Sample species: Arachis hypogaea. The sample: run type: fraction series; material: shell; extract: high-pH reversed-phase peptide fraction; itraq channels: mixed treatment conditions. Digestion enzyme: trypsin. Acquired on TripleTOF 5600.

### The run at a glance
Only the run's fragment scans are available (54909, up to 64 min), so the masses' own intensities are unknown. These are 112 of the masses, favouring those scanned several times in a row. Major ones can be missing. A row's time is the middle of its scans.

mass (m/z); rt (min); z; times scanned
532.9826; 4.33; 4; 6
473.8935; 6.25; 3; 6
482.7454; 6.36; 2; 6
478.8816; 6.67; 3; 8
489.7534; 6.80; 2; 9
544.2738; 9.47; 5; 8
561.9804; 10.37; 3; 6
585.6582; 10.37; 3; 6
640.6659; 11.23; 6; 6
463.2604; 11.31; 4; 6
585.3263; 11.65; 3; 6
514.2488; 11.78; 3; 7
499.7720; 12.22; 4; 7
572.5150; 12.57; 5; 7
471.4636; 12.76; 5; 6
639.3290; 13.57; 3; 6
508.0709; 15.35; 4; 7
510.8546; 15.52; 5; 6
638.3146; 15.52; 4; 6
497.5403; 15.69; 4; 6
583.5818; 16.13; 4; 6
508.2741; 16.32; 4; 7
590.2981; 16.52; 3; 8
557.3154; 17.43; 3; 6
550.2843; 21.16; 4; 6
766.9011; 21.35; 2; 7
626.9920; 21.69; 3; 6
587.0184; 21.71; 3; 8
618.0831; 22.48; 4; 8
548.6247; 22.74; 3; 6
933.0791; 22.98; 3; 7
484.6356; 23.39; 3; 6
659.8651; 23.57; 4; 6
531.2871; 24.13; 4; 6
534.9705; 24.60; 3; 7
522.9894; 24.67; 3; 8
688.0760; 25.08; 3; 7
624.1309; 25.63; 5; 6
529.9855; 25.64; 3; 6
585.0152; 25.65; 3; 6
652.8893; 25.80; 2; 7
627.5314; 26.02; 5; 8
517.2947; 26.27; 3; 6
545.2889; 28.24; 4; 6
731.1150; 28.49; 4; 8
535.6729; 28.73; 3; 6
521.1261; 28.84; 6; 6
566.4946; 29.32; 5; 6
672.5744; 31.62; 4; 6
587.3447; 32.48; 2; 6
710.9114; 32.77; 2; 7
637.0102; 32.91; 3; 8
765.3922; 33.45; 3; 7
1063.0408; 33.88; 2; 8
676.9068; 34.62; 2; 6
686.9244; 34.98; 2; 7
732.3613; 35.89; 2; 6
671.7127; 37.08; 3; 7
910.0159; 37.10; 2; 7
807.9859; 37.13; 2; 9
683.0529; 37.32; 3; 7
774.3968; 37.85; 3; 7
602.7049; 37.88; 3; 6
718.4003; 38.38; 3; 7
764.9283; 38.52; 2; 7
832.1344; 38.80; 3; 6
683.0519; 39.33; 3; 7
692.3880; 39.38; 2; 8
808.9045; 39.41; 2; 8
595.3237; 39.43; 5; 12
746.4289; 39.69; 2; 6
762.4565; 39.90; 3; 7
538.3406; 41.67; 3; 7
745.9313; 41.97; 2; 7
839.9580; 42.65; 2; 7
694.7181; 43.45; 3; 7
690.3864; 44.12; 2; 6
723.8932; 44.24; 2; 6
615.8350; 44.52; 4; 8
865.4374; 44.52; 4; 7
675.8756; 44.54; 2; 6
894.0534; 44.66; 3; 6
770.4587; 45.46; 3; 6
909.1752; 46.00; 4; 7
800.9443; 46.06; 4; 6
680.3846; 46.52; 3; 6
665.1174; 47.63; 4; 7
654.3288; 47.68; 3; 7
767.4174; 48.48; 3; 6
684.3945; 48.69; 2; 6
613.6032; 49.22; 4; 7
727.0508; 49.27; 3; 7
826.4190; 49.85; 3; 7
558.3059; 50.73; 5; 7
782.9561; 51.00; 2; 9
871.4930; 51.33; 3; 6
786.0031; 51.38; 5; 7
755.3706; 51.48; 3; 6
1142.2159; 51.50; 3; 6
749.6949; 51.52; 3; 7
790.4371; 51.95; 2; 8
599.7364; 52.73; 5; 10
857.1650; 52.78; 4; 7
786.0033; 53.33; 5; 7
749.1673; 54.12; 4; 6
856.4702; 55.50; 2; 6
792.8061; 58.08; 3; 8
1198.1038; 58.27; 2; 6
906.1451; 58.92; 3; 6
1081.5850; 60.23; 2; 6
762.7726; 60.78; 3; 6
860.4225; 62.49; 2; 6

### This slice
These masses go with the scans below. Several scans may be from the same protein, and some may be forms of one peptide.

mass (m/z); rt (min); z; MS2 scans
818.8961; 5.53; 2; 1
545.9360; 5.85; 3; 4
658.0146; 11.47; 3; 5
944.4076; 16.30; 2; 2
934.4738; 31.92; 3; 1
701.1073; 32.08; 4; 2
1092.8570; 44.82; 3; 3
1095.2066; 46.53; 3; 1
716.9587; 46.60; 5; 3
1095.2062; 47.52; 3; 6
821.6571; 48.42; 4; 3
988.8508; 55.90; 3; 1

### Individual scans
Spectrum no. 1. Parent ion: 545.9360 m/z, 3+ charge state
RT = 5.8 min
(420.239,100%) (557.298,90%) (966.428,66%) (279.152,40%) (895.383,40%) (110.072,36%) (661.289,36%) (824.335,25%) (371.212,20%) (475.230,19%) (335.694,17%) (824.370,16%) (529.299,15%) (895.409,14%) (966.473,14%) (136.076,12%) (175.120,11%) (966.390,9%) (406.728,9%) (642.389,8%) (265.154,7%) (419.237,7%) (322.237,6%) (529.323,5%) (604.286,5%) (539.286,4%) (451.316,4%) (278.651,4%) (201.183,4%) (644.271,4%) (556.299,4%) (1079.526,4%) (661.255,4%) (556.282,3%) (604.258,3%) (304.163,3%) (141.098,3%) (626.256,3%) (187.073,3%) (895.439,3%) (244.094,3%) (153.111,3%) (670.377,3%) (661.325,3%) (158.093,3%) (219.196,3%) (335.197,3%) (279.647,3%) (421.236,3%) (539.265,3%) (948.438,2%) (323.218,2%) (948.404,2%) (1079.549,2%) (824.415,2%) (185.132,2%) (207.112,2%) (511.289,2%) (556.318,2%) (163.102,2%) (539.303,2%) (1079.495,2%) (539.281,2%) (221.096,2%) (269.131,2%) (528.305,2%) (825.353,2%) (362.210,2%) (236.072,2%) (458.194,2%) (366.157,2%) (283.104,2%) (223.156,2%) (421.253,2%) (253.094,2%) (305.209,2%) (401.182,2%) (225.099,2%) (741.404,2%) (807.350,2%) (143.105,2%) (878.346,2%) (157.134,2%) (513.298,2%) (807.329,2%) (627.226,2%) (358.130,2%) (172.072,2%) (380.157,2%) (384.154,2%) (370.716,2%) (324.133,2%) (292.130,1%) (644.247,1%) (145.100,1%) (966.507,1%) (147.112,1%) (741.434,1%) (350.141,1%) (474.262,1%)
Call: (itraq8)-DHIAAYGEGNER
Reliability: high
Source protein: Glutamine synthetase (Ahy_B05g075516, A0A444Z1D2)
Matched peaks: 420.24: b(1) | 557.30: b(2) | 966.43: y(9) | 279.15: b(2)^2 | 895.38: y(8) | 110.07: imm H | 661.29: y(6) | 371.21: b(4)^2 | 475.23: y(4) | 335.69: b(3)^2 | 529.30: a(2) | 136.08: imm Y | 175.12: y(1) | 406.73: b(5)^2 | 642.39: a(3) | 539.29: b(2)-H2O | 644.27: y(6)-NH3 | 1079.53: y(10) | 604.26: y(5) | 304.16: y(2) | 187.07: internal GE | 244.09: internal NE | 670.38: b(3) | 158.09: y(1)-NH3 | 948.40: y(9)-H2O | 362.21: b(4)-H2O^2 | 458.19: y(4)-NH3 | 401.18: y(3)-NH3 | 807.33: y(7)-NH3 | 172.07: internal GN | 292.13: internal AYG | 741.43: b(4)

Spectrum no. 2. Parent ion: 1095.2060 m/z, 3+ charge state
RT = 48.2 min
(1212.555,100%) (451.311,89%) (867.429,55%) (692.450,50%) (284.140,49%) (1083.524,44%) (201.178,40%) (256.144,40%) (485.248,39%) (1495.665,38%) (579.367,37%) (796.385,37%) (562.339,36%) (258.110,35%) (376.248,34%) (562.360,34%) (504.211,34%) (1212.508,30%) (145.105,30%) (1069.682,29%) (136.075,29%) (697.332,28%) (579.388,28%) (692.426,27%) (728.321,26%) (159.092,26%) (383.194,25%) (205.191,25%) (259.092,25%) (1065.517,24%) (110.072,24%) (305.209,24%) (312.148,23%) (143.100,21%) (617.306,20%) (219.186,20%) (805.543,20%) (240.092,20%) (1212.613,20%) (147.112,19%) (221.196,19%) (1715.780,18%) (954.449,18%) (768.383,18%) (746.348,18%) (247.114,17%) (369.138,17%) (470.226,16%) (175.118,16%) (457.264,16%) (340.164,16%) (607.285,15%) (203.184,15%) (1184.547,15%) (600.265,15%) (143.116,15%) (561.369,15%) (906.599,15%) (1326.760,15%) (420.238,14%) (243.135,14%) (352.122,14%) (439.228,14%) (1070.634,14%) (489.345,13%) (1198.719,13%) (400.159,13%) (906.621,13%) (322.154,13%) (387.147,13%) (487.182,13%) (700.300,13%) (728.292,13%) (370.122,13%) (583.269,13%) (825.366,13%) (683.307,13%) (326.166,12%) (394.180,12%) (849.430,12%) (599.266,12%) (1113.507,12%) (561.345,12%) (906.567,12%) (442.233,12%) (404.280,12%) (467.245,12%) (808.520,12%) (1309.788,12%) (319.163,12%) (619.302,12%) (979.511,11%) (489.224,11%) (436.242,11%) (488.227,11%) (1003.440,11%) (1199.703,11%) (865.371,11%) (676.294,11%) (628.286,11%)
Call: IFSHPDVASEEPWYGIEQEYTLLQK(itraq8)
Reliability: high
Source protein: Glutamine synthetase (Ahy_B05g075516, A0A444Z1D2)
Matched peaks: 1212.56: b(11) | 451.31: y(1) | 867.43: b(8) | 692.45: y(3) | 1083.52: b(10) | 485.25: b(4) | 1495.67: b(13) | 579.37: y(2) | 796.39: b(7) | 562.36: y(2)-NH3 | 136.08: imm Y | 697.33: b(6) | 159.09: imm W | 383.19: internal PDVA | 1065.52: b(10)-H2O | 110.07: imm H | 305.21: cleaved tag | 617.31: internal PWYGI | 805.54: y(4) | 1715.78: b(15) | 954.45: b(9) | 746.35: internal PWYGIE | 369.14: internal EQE-H2O | 470.23: internal PDVAS | 340.16: b(6)-H2O^2 | 1184.55: a(11) | 906.60: y(5) | 1326.76: y(8) | 1198.72: y(7) | 387.15: internal EQE | 849.43: b(8)-H2O | 599.27: internal PDVASE | 467.25: b(4)-H2O | 979.51: y(13)-NH3^2

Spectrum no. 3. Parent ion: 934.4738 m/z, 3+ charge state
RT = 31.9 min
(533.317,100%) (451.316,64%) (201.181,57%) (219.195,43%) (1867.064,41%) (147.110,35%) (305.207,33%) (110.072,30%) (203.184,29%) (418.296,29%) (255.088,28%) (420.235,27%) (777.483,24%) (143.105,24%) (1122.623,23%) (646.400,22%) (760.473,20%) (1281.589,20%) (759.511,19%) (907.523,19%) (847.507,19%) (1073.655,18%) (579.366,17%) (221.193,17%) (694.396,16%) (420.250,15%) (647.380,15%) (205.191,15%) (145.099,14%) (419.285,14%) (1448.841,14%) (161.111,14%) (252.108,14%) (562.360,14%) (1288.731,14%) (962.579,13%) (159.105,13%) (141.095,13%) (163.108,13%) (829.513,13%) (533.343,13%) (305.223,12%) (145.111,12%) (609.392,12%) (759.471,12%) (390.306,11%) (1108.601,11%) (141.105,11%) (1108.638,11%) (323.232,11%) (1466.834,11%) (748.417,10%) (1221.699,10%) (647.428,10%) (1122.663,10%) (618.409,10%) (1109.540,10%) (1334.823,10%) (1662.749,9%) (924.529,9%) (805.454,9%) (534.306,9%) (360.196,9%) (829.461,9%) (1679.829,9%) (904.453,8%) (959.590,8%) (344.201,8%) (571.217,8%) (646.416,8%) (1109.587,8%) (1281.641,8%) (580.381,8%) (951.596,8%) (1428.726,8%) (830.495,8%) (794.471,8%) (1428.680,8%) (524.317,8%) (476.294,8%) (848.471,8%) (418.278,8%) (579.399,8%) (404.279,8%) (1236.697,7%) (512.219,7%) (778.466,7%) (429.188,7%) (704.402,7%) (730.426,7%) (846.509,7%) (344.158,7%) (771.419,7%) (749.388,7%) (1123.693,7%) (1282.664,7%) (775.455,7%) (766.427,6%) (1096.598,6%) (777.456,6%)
Call: (itraq8)-DLNTVFDGDFHNPTFPAGTK(itraq8)
Reliability: high
Source protein: Phospholipase D (Ahy_Scaffold1g107167, A0A444WUT3)
Matched peaks: 533.32: b(2) | 451.32: y(1) | 110.07: imm H | 420.24: b(1) | 777.48: y(5) | 907.52: y(6)-NH3 | 647.38: b(3) | 609.39: y(3) | 759.47: y(5)-H2O | 748.42: b(4) | 1122.66: y(8) | 1662.75: b(12)-NH3 | 924.53: y(6) | 829.46: b(5)-H2O | 1679.83: b(12) | 904.45: y(14)^2 | 1109.59: b(7) | 1281.64: b(9) | 1428.68: b(10) | 1236.70: y(9)

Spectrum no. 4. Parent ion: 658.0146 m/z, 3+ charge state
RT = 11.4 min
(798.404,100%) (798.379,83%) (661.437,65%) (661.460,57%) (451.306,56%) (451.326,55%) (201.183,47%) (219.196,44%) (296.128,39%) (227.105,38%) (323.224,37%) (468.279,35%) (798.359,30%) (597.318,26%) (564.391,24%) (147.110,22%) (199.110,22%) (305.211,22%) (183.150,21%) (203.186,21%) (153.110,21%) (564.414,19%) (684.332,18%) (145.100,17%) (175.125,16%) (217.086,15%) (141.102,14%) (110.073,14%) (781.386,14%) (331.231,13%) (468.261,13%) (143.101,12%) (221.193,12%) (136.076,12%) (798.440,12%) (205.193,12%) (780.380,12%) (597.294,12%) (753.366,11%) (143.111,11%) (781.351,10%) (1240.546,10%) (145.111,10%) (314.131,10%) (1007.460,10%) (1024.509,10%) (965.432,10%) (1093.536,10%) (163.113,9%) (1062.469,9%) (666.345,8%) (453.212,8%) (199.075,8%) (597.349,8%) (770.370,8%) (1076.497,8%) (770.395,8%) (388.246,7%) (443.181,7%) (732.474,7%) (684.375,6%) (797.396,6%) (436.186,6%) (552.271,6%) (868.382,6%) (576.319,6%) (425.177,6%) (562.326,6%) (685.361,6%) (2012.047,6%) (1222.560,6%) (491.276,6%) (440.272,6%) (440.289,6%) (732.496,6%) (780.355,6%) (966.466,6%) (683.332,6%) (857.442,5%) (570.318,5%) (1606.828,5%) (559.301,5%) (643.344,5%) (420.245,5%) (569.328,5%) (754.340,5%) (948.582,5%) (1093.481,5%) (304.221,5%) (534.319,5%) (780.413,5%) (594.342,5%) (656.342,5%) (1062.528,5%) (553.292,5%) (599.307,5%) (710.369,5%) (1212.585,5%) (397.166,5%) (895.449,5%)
Call: (itraq8)-YESNPESEAPLK(itraq8)
Reliability: high
Source protein: 3-hydroxyisobutyryl-CoA hydrolase (Ahy_A03g014327, A0A445DXE5)
Matched peaks: 798.40: b(4) | 661.46: y(3) | 451.33: y(1) | 468.28: b(1) | 597.32: b(2) | 564.41: y(2) | 781.39: b(4)-NH3 | 331.23: y(3)^2 | 136.08: imm Y | 780.38: b(4)-H2O | 1240.55: b(8) | 1007.46: b(6)-NH3 | 1024.51: b(6) | 1093.54: b(7)-H2O | 666.35: b(3)-H2O | 443.18: internal PESE | 1222.56: b(8)-H2O | 440.29: a(1) | 732.50: y(4) | 569.33: a(2) | 948.58: y(6) | 1212.59: a(8) | 895.45: b(5)

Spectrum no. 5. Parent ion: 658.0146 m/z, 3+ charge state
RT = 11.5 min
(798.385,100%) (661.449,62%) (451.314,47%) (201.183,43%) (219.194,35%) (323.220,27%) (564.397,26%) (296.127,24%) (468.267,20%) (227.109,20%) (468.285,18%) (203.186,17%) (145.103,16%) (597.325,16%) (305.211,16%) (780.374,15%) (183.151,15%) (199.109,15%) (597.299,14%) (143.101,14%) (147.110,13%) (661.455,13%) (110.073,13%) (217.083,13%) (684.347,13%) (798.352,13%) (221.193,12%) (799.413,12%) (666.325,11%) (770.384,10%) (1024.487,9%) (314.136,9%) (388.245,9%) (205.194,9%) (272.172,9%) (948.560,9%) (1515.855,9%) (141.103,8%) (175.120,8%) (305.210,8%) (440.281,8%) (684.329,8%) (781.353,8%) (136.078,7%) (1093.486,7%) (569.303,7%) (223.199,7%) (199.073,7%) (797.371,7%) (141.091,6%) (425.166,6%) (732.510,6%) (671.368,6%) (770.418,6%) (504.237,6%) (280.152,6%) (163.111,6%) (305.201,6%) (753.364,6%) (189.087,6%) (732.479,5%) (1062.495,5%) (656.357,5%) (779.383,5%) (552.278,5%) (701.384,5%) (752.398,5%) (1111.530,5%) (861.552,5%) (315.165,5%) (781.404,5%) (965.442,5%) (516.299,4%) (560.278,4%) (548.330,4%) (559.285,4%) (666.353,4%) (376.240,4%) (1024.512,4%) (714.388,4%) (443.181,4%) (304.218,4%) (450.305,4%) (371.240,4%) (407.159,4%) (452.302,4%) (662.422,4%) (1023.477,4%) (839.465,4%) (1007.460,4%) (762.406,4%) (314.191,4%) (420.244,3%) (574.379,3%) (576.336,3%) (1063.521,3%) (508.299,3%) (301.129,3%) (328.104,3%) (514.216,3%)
Same precursor as scan 4 and at about the same time. The peaks in common include scan 4's b(1), b(2), b(6), y(1), y(3) and y(4).
Call: (itraq8)-YESNPESEAPLK(itraq8)
Reliability: high
Source protein: 3-hydroxyisobutyryl-CoA hydrolase (Ahy_A03g014327, A0A445DXE5)
Matched peaks: 798.39: b(4) | 451.31: y(1) | 564.40: y(2) | 468.29: b(1) | 597.33: b(2) | 305.21: cleaved tag | 780.37: b(4)-H2O | 661.46: y(3) | 684.35: b(3) | 1024.49: b(6) | 314.14: internal PES | 948.56: y(6) | 440.28: a(1) | 781.35: b(4)-NH3 | 136.08: imm Y | 732.48: y(4) | 656.36: a(3) | 1111.53: b(7) | 861.55: y(5) | 666.35: b(3)-H2O | 1007.46: b(6)-NH3 | 514.22: internal PESEA

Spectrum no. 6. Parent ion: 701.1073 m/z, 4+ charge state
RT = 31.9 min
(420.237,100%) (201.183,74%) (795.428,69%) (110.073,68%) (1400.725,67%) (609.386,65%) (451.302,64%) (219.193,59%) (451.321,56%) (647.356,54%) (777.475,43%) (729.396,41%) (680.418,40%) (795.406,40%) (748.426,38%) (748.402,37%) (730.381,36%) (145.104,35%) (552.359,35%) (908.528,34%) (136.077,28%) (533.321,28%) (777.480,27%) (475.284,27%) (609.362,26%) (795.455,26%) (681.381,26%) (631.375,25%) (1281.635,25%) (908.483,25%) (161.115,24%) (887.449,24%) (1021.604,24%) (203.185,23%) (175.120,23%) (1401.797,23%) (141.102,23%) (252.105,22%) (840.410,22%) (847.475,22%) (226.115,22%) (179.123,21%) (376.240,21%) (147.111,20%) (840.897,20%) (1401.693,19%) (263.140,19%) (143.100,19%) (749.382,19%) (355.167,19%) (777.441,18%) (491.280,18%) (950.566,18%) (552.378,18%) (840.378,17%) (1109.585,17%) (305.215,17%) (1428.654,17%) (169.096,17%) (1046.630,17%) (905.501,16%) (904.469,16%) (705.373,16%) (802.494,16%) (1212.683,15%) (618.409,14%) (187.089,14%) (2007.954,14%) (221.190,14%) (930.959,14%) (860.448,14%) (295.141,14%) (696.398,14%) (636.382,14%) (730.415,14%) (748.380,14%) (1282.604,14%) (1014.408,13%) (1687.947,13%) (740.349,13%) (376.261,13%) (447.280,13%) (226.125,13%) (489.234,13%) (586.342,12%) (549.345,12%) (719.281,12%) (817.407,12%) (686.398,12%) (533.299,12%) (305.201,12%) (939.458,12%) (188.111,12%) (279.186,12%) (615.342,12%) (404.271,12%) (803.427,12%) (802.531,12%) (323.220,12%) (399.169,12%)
Same neutral mass as scan 3, at another charge and at about the same time. The peaks in common include that scan's b(1), b(2), b(4), b(7), b(9), y(1), y(3) and y(5).
Call: (itraq8)-DLNTVFDGDFHNPTFPAGTK(itraq8)
Reliability: high
Source protein: Phospholipase D (Ahy_Scaffold1g107167, A0A444WUT3)
Matched peaks: 420.24: b(1) | 110.07: imm H | 609.39: y(3) | 451.32: y(1) | 647.36: b(3) | 777.48: y(5) | 680.42: y(4) | 748.43: b(4) | 552.36: y(2) | 533.32: b(2) | 1281.64: b(9) | 840.41: b(12)^2 | 847.48: b(5) | 1109.59: b(7) | 2007.95: b(15)-NH3 | 730.42: b(4)-H2O | 305.20: y(3)^2 | 939.46: b(14)^2

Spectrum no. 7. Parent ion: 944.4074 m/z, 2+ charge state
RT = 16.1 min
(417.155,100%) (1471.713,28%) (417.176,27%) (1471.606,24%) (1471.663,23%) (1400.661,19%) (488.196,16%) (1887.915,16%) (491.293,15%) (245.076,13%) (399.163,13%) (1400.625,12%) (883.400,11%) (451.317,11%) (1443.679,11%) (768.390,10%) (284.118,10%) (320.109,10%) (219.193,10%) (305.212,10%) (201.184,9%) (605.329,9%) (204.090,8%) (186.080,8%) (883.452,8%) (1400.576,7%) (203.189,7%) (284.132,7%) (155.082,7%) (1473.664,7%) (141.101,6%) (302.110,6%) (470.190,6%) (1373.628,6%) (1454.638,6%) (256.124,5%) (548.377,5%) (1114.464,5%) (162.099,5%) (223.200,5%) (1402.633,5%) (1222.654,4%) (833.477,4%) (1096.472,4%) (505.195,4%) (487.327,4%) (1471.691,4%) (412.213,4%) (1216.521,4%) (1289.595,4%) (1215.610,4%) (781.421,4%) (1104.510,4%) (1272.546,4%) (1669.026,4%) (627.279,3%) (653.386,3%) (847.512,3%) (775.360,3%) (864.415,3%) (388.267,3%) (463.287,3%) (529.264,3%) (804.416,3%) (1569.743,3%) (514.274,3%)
Call: (itraq8)-WNYDGSSTGQAPGED
Reliability: fairly high
Source protein: Glutamine synthetase (Ahy_B05g075516, A0A444Z1D2)
Matched peaks: 417.16: y(4) | 1471.66: b(11) | 488.20: y(5) | 491.29: b(1) | 245.08: y(2)-H2O | 1400.63: b(10) | 768.39: b(3) | 320.11: y(3) | 305.21: cleaved tag | 605.33: b(2) | 470.19: y(5)-H2O | 1454.64: b(11)-NH3 | 1096.47: b(7)-H2O | 1272.55: b(9) | 463.29: a(1)

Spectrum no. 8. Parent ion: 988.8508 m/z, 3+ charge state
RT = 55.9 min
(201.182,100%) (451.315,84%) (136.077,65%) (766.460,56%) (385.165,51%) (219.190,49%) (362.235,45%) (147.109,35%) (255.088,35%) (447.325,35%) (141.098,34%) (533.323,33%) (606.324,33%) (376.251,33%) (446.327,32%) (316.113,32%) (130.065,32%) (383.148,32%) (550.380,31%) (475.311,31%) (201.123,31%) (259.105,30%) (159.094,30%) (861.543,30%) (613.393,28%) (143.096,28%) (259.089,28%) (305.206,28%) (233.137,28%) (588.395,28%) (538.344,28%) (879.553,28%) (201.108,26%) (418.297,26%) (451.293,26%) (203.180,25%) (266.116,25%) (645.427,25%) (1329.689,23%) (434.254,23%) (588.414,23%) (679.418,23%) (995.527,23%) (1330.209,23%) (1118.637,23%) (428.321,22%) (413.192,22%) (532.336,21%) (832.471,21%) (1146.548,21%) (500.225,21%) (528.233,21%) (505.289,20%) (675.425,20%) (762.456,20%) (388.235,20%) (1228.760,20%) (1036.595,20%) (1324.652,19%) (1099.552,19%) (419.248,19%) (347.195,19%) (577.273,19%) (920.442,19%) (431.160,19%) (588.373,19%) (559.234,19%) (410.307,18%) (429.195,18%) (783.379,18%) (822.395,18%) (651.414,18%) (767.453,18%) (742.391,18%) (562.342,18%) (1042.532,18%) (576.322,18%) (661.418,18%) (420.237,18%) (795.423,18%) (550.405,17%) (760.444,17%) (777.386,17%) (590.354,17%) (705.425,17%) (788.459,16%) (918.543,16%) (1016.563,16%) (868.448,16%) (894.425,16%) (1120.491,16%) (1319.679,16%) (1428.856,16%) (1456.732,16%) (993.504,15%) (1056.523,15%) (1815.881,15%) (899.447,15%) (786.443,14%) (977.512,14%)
Call: unknown

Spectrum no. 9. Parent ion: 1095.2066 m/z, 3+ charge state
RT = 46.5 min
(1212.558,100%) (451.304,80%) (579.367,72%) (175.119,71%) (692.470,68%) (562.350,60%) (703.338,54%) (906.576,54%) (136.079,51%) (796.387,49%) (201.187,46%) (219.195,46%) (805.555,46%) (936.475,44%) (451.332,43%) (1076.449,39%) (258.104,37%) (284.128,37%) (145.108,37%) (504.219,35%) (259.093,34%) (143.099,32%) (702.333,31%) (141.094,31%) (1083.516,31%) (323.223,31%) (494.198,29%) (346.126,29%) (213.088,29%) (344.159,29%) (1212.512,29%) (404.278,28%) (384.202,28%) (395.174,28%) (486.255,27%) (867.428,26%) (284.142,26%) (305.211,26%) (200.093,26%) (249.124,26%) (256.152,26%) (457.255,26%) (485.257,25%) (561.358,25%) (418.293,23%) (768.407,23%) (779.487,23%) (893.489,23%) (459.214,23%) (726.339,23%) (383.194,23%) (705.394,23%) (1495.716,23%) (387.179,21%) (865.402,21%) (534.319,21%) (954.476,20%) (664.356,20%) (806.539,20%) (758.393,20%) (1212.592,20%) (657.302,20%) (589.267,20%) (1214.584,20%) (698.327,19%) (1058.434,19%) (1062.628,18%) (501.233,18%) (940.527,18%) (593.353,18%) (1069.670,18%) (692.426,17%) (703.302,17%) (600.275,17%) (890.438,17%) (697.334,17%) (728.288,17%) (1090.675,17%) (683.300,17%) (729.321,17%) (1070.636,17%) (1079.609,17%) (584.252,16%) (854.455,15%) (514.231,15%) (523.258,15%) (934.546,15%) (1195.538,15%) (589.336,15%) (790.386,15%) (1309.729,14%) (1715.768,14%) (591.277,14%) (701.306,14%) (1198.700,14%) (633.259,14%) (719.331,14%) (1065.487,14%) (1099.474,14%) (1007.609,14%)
Same precursor as scan 2, but 2 min earlier. Shared peaks include that scan's b(7), b(8), b(10), b(11), b(15), y(2), y(4) and y(7).
Call: IFSHPDVASEEPWYGIEQEYTLLQK(itraq8)
Reliability: high
Source protein: Glutamine synthetase (Ahy_B05g075516, A0A444Z1D2)
Matched peaks: 1212.56: b(11) | 579.37: y(2) | 692.47: y(3) | 562.35: y(2)-NH3 | 906.58: y(5) | 796.39: b(7) | 805.56: y(4) | 936.48: b(9)-H2O | 1083.52: b(10) | 346.13: internal SEE | 867.43: b(8) | 457.26: a(4) | 485.26: b(4) | 768.41: a(7) | 383.19: internal PDVA | 954.48: b(9) | 1069.67: y(6) | 697.33: b(6) | 1309.73: y(8)-NH3 | 1715.77: b(15) | 1198.70: y(7) | 1065.49: b(10)-H2O | 1099.47: b(19)-NH3^2

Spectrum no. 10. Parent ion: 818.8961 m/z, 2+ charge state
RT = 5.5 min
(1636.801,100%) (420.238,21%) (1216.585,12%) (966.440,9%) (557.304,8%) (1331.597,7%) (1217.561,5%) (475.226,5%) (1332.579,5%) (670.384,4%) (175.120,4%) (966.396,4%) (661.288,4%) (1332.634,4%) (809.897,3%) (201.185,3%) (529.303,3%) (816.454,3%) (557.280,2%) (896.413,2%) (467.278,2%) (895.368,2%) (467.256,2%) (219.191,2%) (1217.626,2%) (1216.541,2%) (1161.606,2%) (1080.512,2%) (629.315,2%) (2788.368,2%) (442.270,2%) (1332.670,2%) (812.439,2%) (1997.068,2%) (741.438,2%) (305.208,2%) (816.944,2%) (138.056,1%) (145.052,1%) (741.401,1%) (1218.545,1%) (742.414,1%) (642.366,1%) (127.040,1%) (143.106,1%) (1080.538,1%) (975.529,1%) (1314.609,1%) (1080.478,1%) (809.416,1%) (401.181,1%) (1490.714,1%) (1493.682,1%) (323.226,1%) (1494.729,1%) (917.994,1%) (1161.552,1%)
Call: (itraq8)-DHIAAYGEGNER selected as M+1
Reliability: high
Source protein: Glutamine synthetase (Ahy_B05g075516, A0A444Z1D2)
Matched peaks: 420.24: b(1) | 1216.59: y(11) | 966.44: y(9) | 557.30: b(2) | 475.23: y(4) | 670.38: b(3) | 175.12: y(1) | 661.29: y(6) | 1332.63: b(10) | 809.90: parent-NH3^2 | 529.30: a(2) | 1161.61: b(8) | 975.53: b(6) | 809.42: parent-H2O^2 | 401.18: y(3)-NH3

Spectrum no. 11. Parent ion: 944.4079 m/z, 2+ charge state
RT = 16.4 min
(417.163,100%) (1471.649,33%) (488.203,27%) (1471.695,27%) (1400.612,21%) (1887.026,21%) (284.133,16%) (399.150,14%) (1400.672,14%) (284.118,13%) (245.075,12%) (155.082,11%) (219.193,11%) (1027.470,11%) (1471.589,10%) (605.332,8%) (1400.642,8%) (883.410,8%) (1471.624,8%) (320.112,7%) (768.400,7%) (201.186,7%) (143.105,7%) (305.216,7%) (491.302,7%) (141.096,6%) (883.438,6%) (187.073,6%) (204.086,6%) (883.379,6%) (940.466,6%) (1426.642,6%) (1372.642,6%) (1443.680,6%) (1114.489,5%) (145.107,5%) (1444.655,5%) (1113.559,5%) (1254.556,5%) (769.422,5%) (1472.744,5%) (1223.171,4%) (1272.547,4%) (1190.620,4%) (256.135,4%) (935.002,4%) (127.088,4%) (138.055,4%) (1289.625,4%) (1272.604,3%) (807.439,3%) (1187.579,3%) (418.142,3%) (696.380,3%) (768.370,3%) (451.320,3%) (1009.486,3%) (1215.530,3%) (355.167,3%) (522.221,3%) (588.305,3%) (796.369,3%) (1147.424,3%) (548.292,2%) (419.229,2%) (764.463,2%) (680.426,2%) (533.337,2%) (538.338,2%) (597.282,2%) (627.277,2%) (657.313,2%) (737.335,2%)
The same precursor as scan 7 and at about the same time. Recurring here: that scan's b(2), b(3), b(10), b(11), y(3), y(4) and y(5).
Call: (itraq8)-WNYDGSSTGQAPGED
Reliability: high
Source protein: Glutamine synthetase (Ahy_B05g075516, A0A444Z1D2)
Matched peaks: 417.16: y(4) | 488.20: y(5) | 1471.70: b(11) | 399.15: y(4)-H2O | 245.08: y(2)-H2O | 155.08: internal PG | 1027.47: b(6) | 605.33: b(2) | 1400.64: b(10) | 320.11: y(3) | 768.40: b(3) | 305.22: cleaved tag | 883.44: b(4) | 187.07: internal GE | 1372.64: a(10) | 1443.68: a(11) | 1114.49: b(7) | 1254.56: b(9)-H2O | 127.09: internal PG-CO | 1272.60: b(9) | 1009.49: b(6)-H2O | 588.31: b(2)-NH3

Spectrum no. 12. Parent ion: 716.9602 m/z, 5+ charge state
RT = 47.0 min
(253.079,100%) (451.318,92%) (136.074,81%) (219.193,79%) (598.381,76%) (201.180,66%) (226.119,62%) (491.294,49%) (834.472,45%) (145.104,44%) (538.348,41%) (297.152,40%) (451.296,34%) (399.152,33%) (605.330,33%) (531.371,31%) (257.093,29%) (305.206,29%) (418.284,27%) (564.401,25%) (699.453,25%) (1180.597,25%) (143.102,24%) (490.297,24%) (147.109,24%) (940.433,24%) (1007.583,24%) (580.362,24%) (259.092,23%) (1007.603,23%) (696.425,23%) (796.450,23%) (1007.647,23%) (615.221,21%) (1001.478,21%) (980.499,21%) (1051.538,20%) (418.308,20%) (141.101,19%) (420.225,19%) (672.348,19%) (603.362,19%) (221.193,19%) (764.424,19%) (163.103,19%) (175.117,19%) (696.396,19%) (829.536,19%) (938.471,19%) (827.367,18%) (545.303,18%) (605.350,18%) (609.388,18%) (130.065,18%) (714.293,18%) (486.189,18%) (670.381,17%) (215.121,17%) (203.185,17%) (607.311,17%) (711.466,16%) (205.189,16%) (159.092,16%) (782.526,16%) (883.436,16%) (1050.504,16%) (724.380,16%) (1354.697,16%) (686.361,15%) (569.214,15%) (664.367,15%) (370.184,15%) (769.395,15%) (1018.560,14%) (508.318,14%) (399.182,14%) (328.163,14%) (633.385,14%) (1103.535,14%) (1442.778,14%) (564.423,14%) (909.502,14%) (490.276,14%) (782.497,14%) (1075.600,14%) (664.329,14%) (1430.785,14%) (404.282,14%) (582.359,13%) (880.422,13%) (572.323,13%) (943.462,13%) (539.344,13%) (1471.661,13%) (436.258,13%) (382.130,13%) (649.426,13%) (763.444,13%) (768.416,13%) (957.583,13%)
Against scan 7, this peptide measures about 1692.96 Da heavier. Shared peaks include that scan's b(1), b(2) and b(11).
Call: (itraq8)-WNYDGSSTGQAPGEDSEVILYPQAIFK(itraq8)
Reliability: fairly high
Source protein: Glutamine synthetase (Ahy_B05g075516, A0A444Z1D2)
Matched peaks: 451.32: y(1) | 136.07: imm Y | 598.38: y(2) | 491.29: b(1) | 605.33: b(2) | 940.43: b(5) | 1007.60: y(6) | 711.47: y(3) | 159.09: imm W | 883.44: b(4) | 782.50: y(4) | 1471.66: b(11)

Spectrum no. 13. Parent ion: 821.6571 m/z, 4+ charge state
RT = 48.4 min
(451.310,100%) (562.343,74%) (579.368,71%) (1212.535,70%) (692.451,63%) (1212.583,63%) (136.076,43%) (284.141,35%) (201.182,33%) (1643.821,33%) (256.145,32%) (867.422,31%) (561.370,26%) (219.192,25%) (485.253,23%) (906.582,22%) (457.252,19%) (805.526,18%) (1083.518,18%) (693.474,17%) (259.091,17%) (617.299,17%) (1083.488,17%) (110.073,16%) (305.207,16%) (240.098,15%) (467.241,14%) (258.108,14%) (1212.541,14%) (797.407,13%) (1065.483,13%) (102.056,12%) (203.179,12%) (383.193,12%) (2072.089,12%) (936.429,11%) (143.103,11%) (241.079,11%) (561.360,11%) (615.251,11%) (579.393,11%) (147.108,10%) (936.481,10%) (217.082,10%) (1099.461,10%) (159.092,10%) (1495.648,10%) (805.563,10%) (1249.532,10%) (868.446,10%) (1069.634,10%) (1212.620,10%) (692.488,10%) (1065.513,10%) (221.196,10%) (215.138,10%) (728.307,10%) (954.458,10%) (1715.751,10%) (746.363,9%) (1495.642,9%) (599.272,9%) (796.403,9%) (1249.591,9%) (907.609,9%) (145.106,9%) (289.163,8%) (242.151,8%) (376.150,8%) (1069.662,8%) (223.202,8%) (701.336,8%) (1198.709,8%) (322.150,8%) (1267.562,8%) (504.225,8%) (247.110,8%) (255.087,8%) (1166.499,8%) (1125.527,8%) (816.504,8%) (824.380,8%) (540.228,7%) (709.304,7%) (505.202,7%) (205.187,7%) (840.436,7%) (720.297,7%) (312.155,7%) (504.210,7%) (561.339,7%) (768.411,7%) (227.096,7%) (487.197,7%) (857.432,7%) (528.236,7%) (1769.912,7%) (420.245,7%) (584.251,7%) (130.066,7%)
The same neutral mass as scan 9, at another charge, but 2 min later. Shared peaks include that scan's b(9), b(10), b(11), b(15), y(2), y(5), y(6) and y(7).
Call: IFSHPDVASEEPWYGIEQEYTLLQK(itraq8)
Reliability: high
Source protein: Glutamine synthetase (Ahy_B05g075516, A0A444Z1D2)
Matched peaks: 451.31: y(1) | 562.34: y(2)-NH3 | 579.37: y(2) | 692.45: y(3) | 136.08: imm Y | 867.42: b(8) | 485.25: b(4) | 906.58: y(5) | 457.25: a(4) | 805.53: y(4) | 1083.52: b(10) | 617.30: internal PWYGI | 110.07: imm H | 305.21: cleaved tag | 467.24: b(4)-H2O | 1212.54: b(11) | 2072.09: y(14) | 936.43: b(9)-H2O | 561.36: y(2)-H2O | 1099.46: b(19)-NH3^2 | 159.09: imm W | 1495.65: b(13) | 1065.51: b(10)-H2O | 954.46: b(9) | 1715.75: b(15) | 796.40: b(7) | 1069.66: y(6) | 1198.71: y(7) | 322.15: internal SHP | 312.16: internal PDV

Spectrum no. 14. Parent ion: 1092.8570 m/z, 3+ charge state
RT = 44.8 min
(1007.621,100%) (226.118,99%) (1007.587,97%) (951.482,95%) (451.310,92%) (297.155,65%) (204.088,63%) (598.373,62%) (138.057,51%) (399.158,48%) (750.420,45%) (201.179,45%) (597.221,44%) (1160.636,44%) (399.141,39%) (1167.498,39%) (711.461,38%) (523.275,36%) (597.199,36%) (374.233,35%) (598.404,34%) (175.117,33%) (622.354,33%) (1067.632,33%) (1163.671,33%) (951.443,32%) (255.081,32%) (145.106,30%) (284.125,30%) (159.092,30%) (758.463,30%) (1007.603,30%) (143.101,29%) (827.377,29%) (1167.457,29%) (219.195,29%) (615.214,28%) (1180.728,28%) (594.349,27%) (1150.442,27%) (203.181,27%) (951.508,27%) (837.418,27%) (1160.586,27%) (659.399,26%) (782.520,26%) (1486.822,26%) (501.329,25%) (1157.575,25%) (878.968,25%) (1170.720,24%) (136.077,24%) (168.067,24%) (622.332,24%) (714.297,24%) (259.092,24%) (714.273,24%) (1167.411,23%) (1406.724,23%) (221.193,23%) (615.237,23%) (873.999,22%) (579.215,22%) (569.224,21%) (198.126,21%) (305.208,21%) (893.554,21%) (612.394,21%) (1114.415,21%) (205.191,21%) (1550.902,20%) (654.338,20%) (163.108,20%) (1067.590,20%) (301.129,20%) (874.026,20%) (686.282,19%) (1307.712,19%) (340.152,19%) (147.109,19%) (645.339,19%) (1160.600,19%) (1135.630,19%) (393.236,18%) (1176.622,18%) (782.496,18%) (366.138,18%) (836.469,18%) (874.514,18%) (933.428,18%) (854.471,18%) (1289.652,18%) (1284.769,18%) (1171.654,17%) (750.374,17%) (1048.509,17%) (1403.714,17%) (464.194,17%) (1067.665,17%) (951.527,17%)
Relative to scan 12, this peptide measures about 304.22 Da lighter. Recurring here: scan 12's y(1), y(2), y(3), y(4) and y(6). Moved by the same mass: that scan's b(4) to 579.22, b(11) to 1167.46.
Call: WNYDGSSTGQAPGEDSEVILYPQAIFK(itraq8)
Reliability: fairly high
Source protein: Glutamine synthetase (Ahy_B05g075516, A0A444Z1D2)
Matched peaks: 1007.62: y(6) | 451.31: y(1) | 598.37: y(2) | 711.46: y(3) | 159.09: imm W | 1167.46: b(11) | 1150.44: b(11)-NH3 | 136.08: imm Y | 579.22: b(4) | 305.21: cleaved tag | 893.55: y(5)-NH3 | 301.13: b(2) | 782.50: y(4) | 464.19: b(3)

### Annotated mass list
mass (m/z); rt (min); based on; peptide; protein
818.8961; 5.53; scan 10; (itraq8)-DHIAAYGEGNER selected as M+1; Glutamine synthetase (A0A444Z1D2)
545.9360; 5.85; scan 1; (itraq8)-DHIAAYGEGNER; Glutamine synthetase (A0A444Z1D2)
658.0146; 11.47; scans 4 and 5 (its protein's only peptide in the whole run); (itraq8)-YESNPESEAPLK(itraq8); 3-hydroxyisobutyryl-CoA hydrolase (A0A445DXE5) (rests on one peptide)
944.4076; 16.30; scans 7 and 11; (itraq8)-WNYDGSSTGQAPGED; Glutamine synthetase (A0A444Z1D2)
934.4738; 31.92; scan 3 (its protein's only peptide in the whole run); (itraq8)-DLNTVFDGDFHNPTFPAGTK(itraq8); Phospholipase D (A0A444WUT3) (rests on one peptide)
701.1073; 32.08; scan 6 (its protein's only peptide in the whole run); (itraq8)-DLNTVFDGDFHNPTFPAGTK(itraq8); Phospholipase D (A0A444WUT3) (rests on one peptide)
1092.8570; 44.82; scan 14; WNYDGSSTGQAPGEDSEVILYPQAIFK(itraq8); Glutamine synthetase (A0A444Z1D2)
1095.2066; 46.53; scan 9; IFSHPDVASEEPWYGIEQEYTLLQK(itraq8); Glutamine synthetase (A0A444Z1D2)
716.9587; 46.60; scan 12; (itraq8)-WNYDGSSTGQAPGEDSEVILYPQAIFK(itraq8); Glutamine synthetase (A0A444Z1D2)
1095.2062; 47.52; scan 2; IFSHPDVASEEPWYGIEQEYTLLQK(itraq8); Glutamine synthetase (A0A444Z1D2)
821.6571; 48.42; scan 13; IFSHPDVASEEPWYGIEQEYTLLQK(itraq8); Glutamine synthetase (A0A444Z1D2)
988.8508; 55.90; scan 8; no label; -

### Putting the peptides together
- Scans 1, 2, 7, 9, 10, 11, 12, 13 and 14: 4 peptides of Glutamine synthetase (Ahy_B05g075516, A0A444Z1D2). These scans cover residues 54-80, 114-138 and 280-291 of its 357 residues.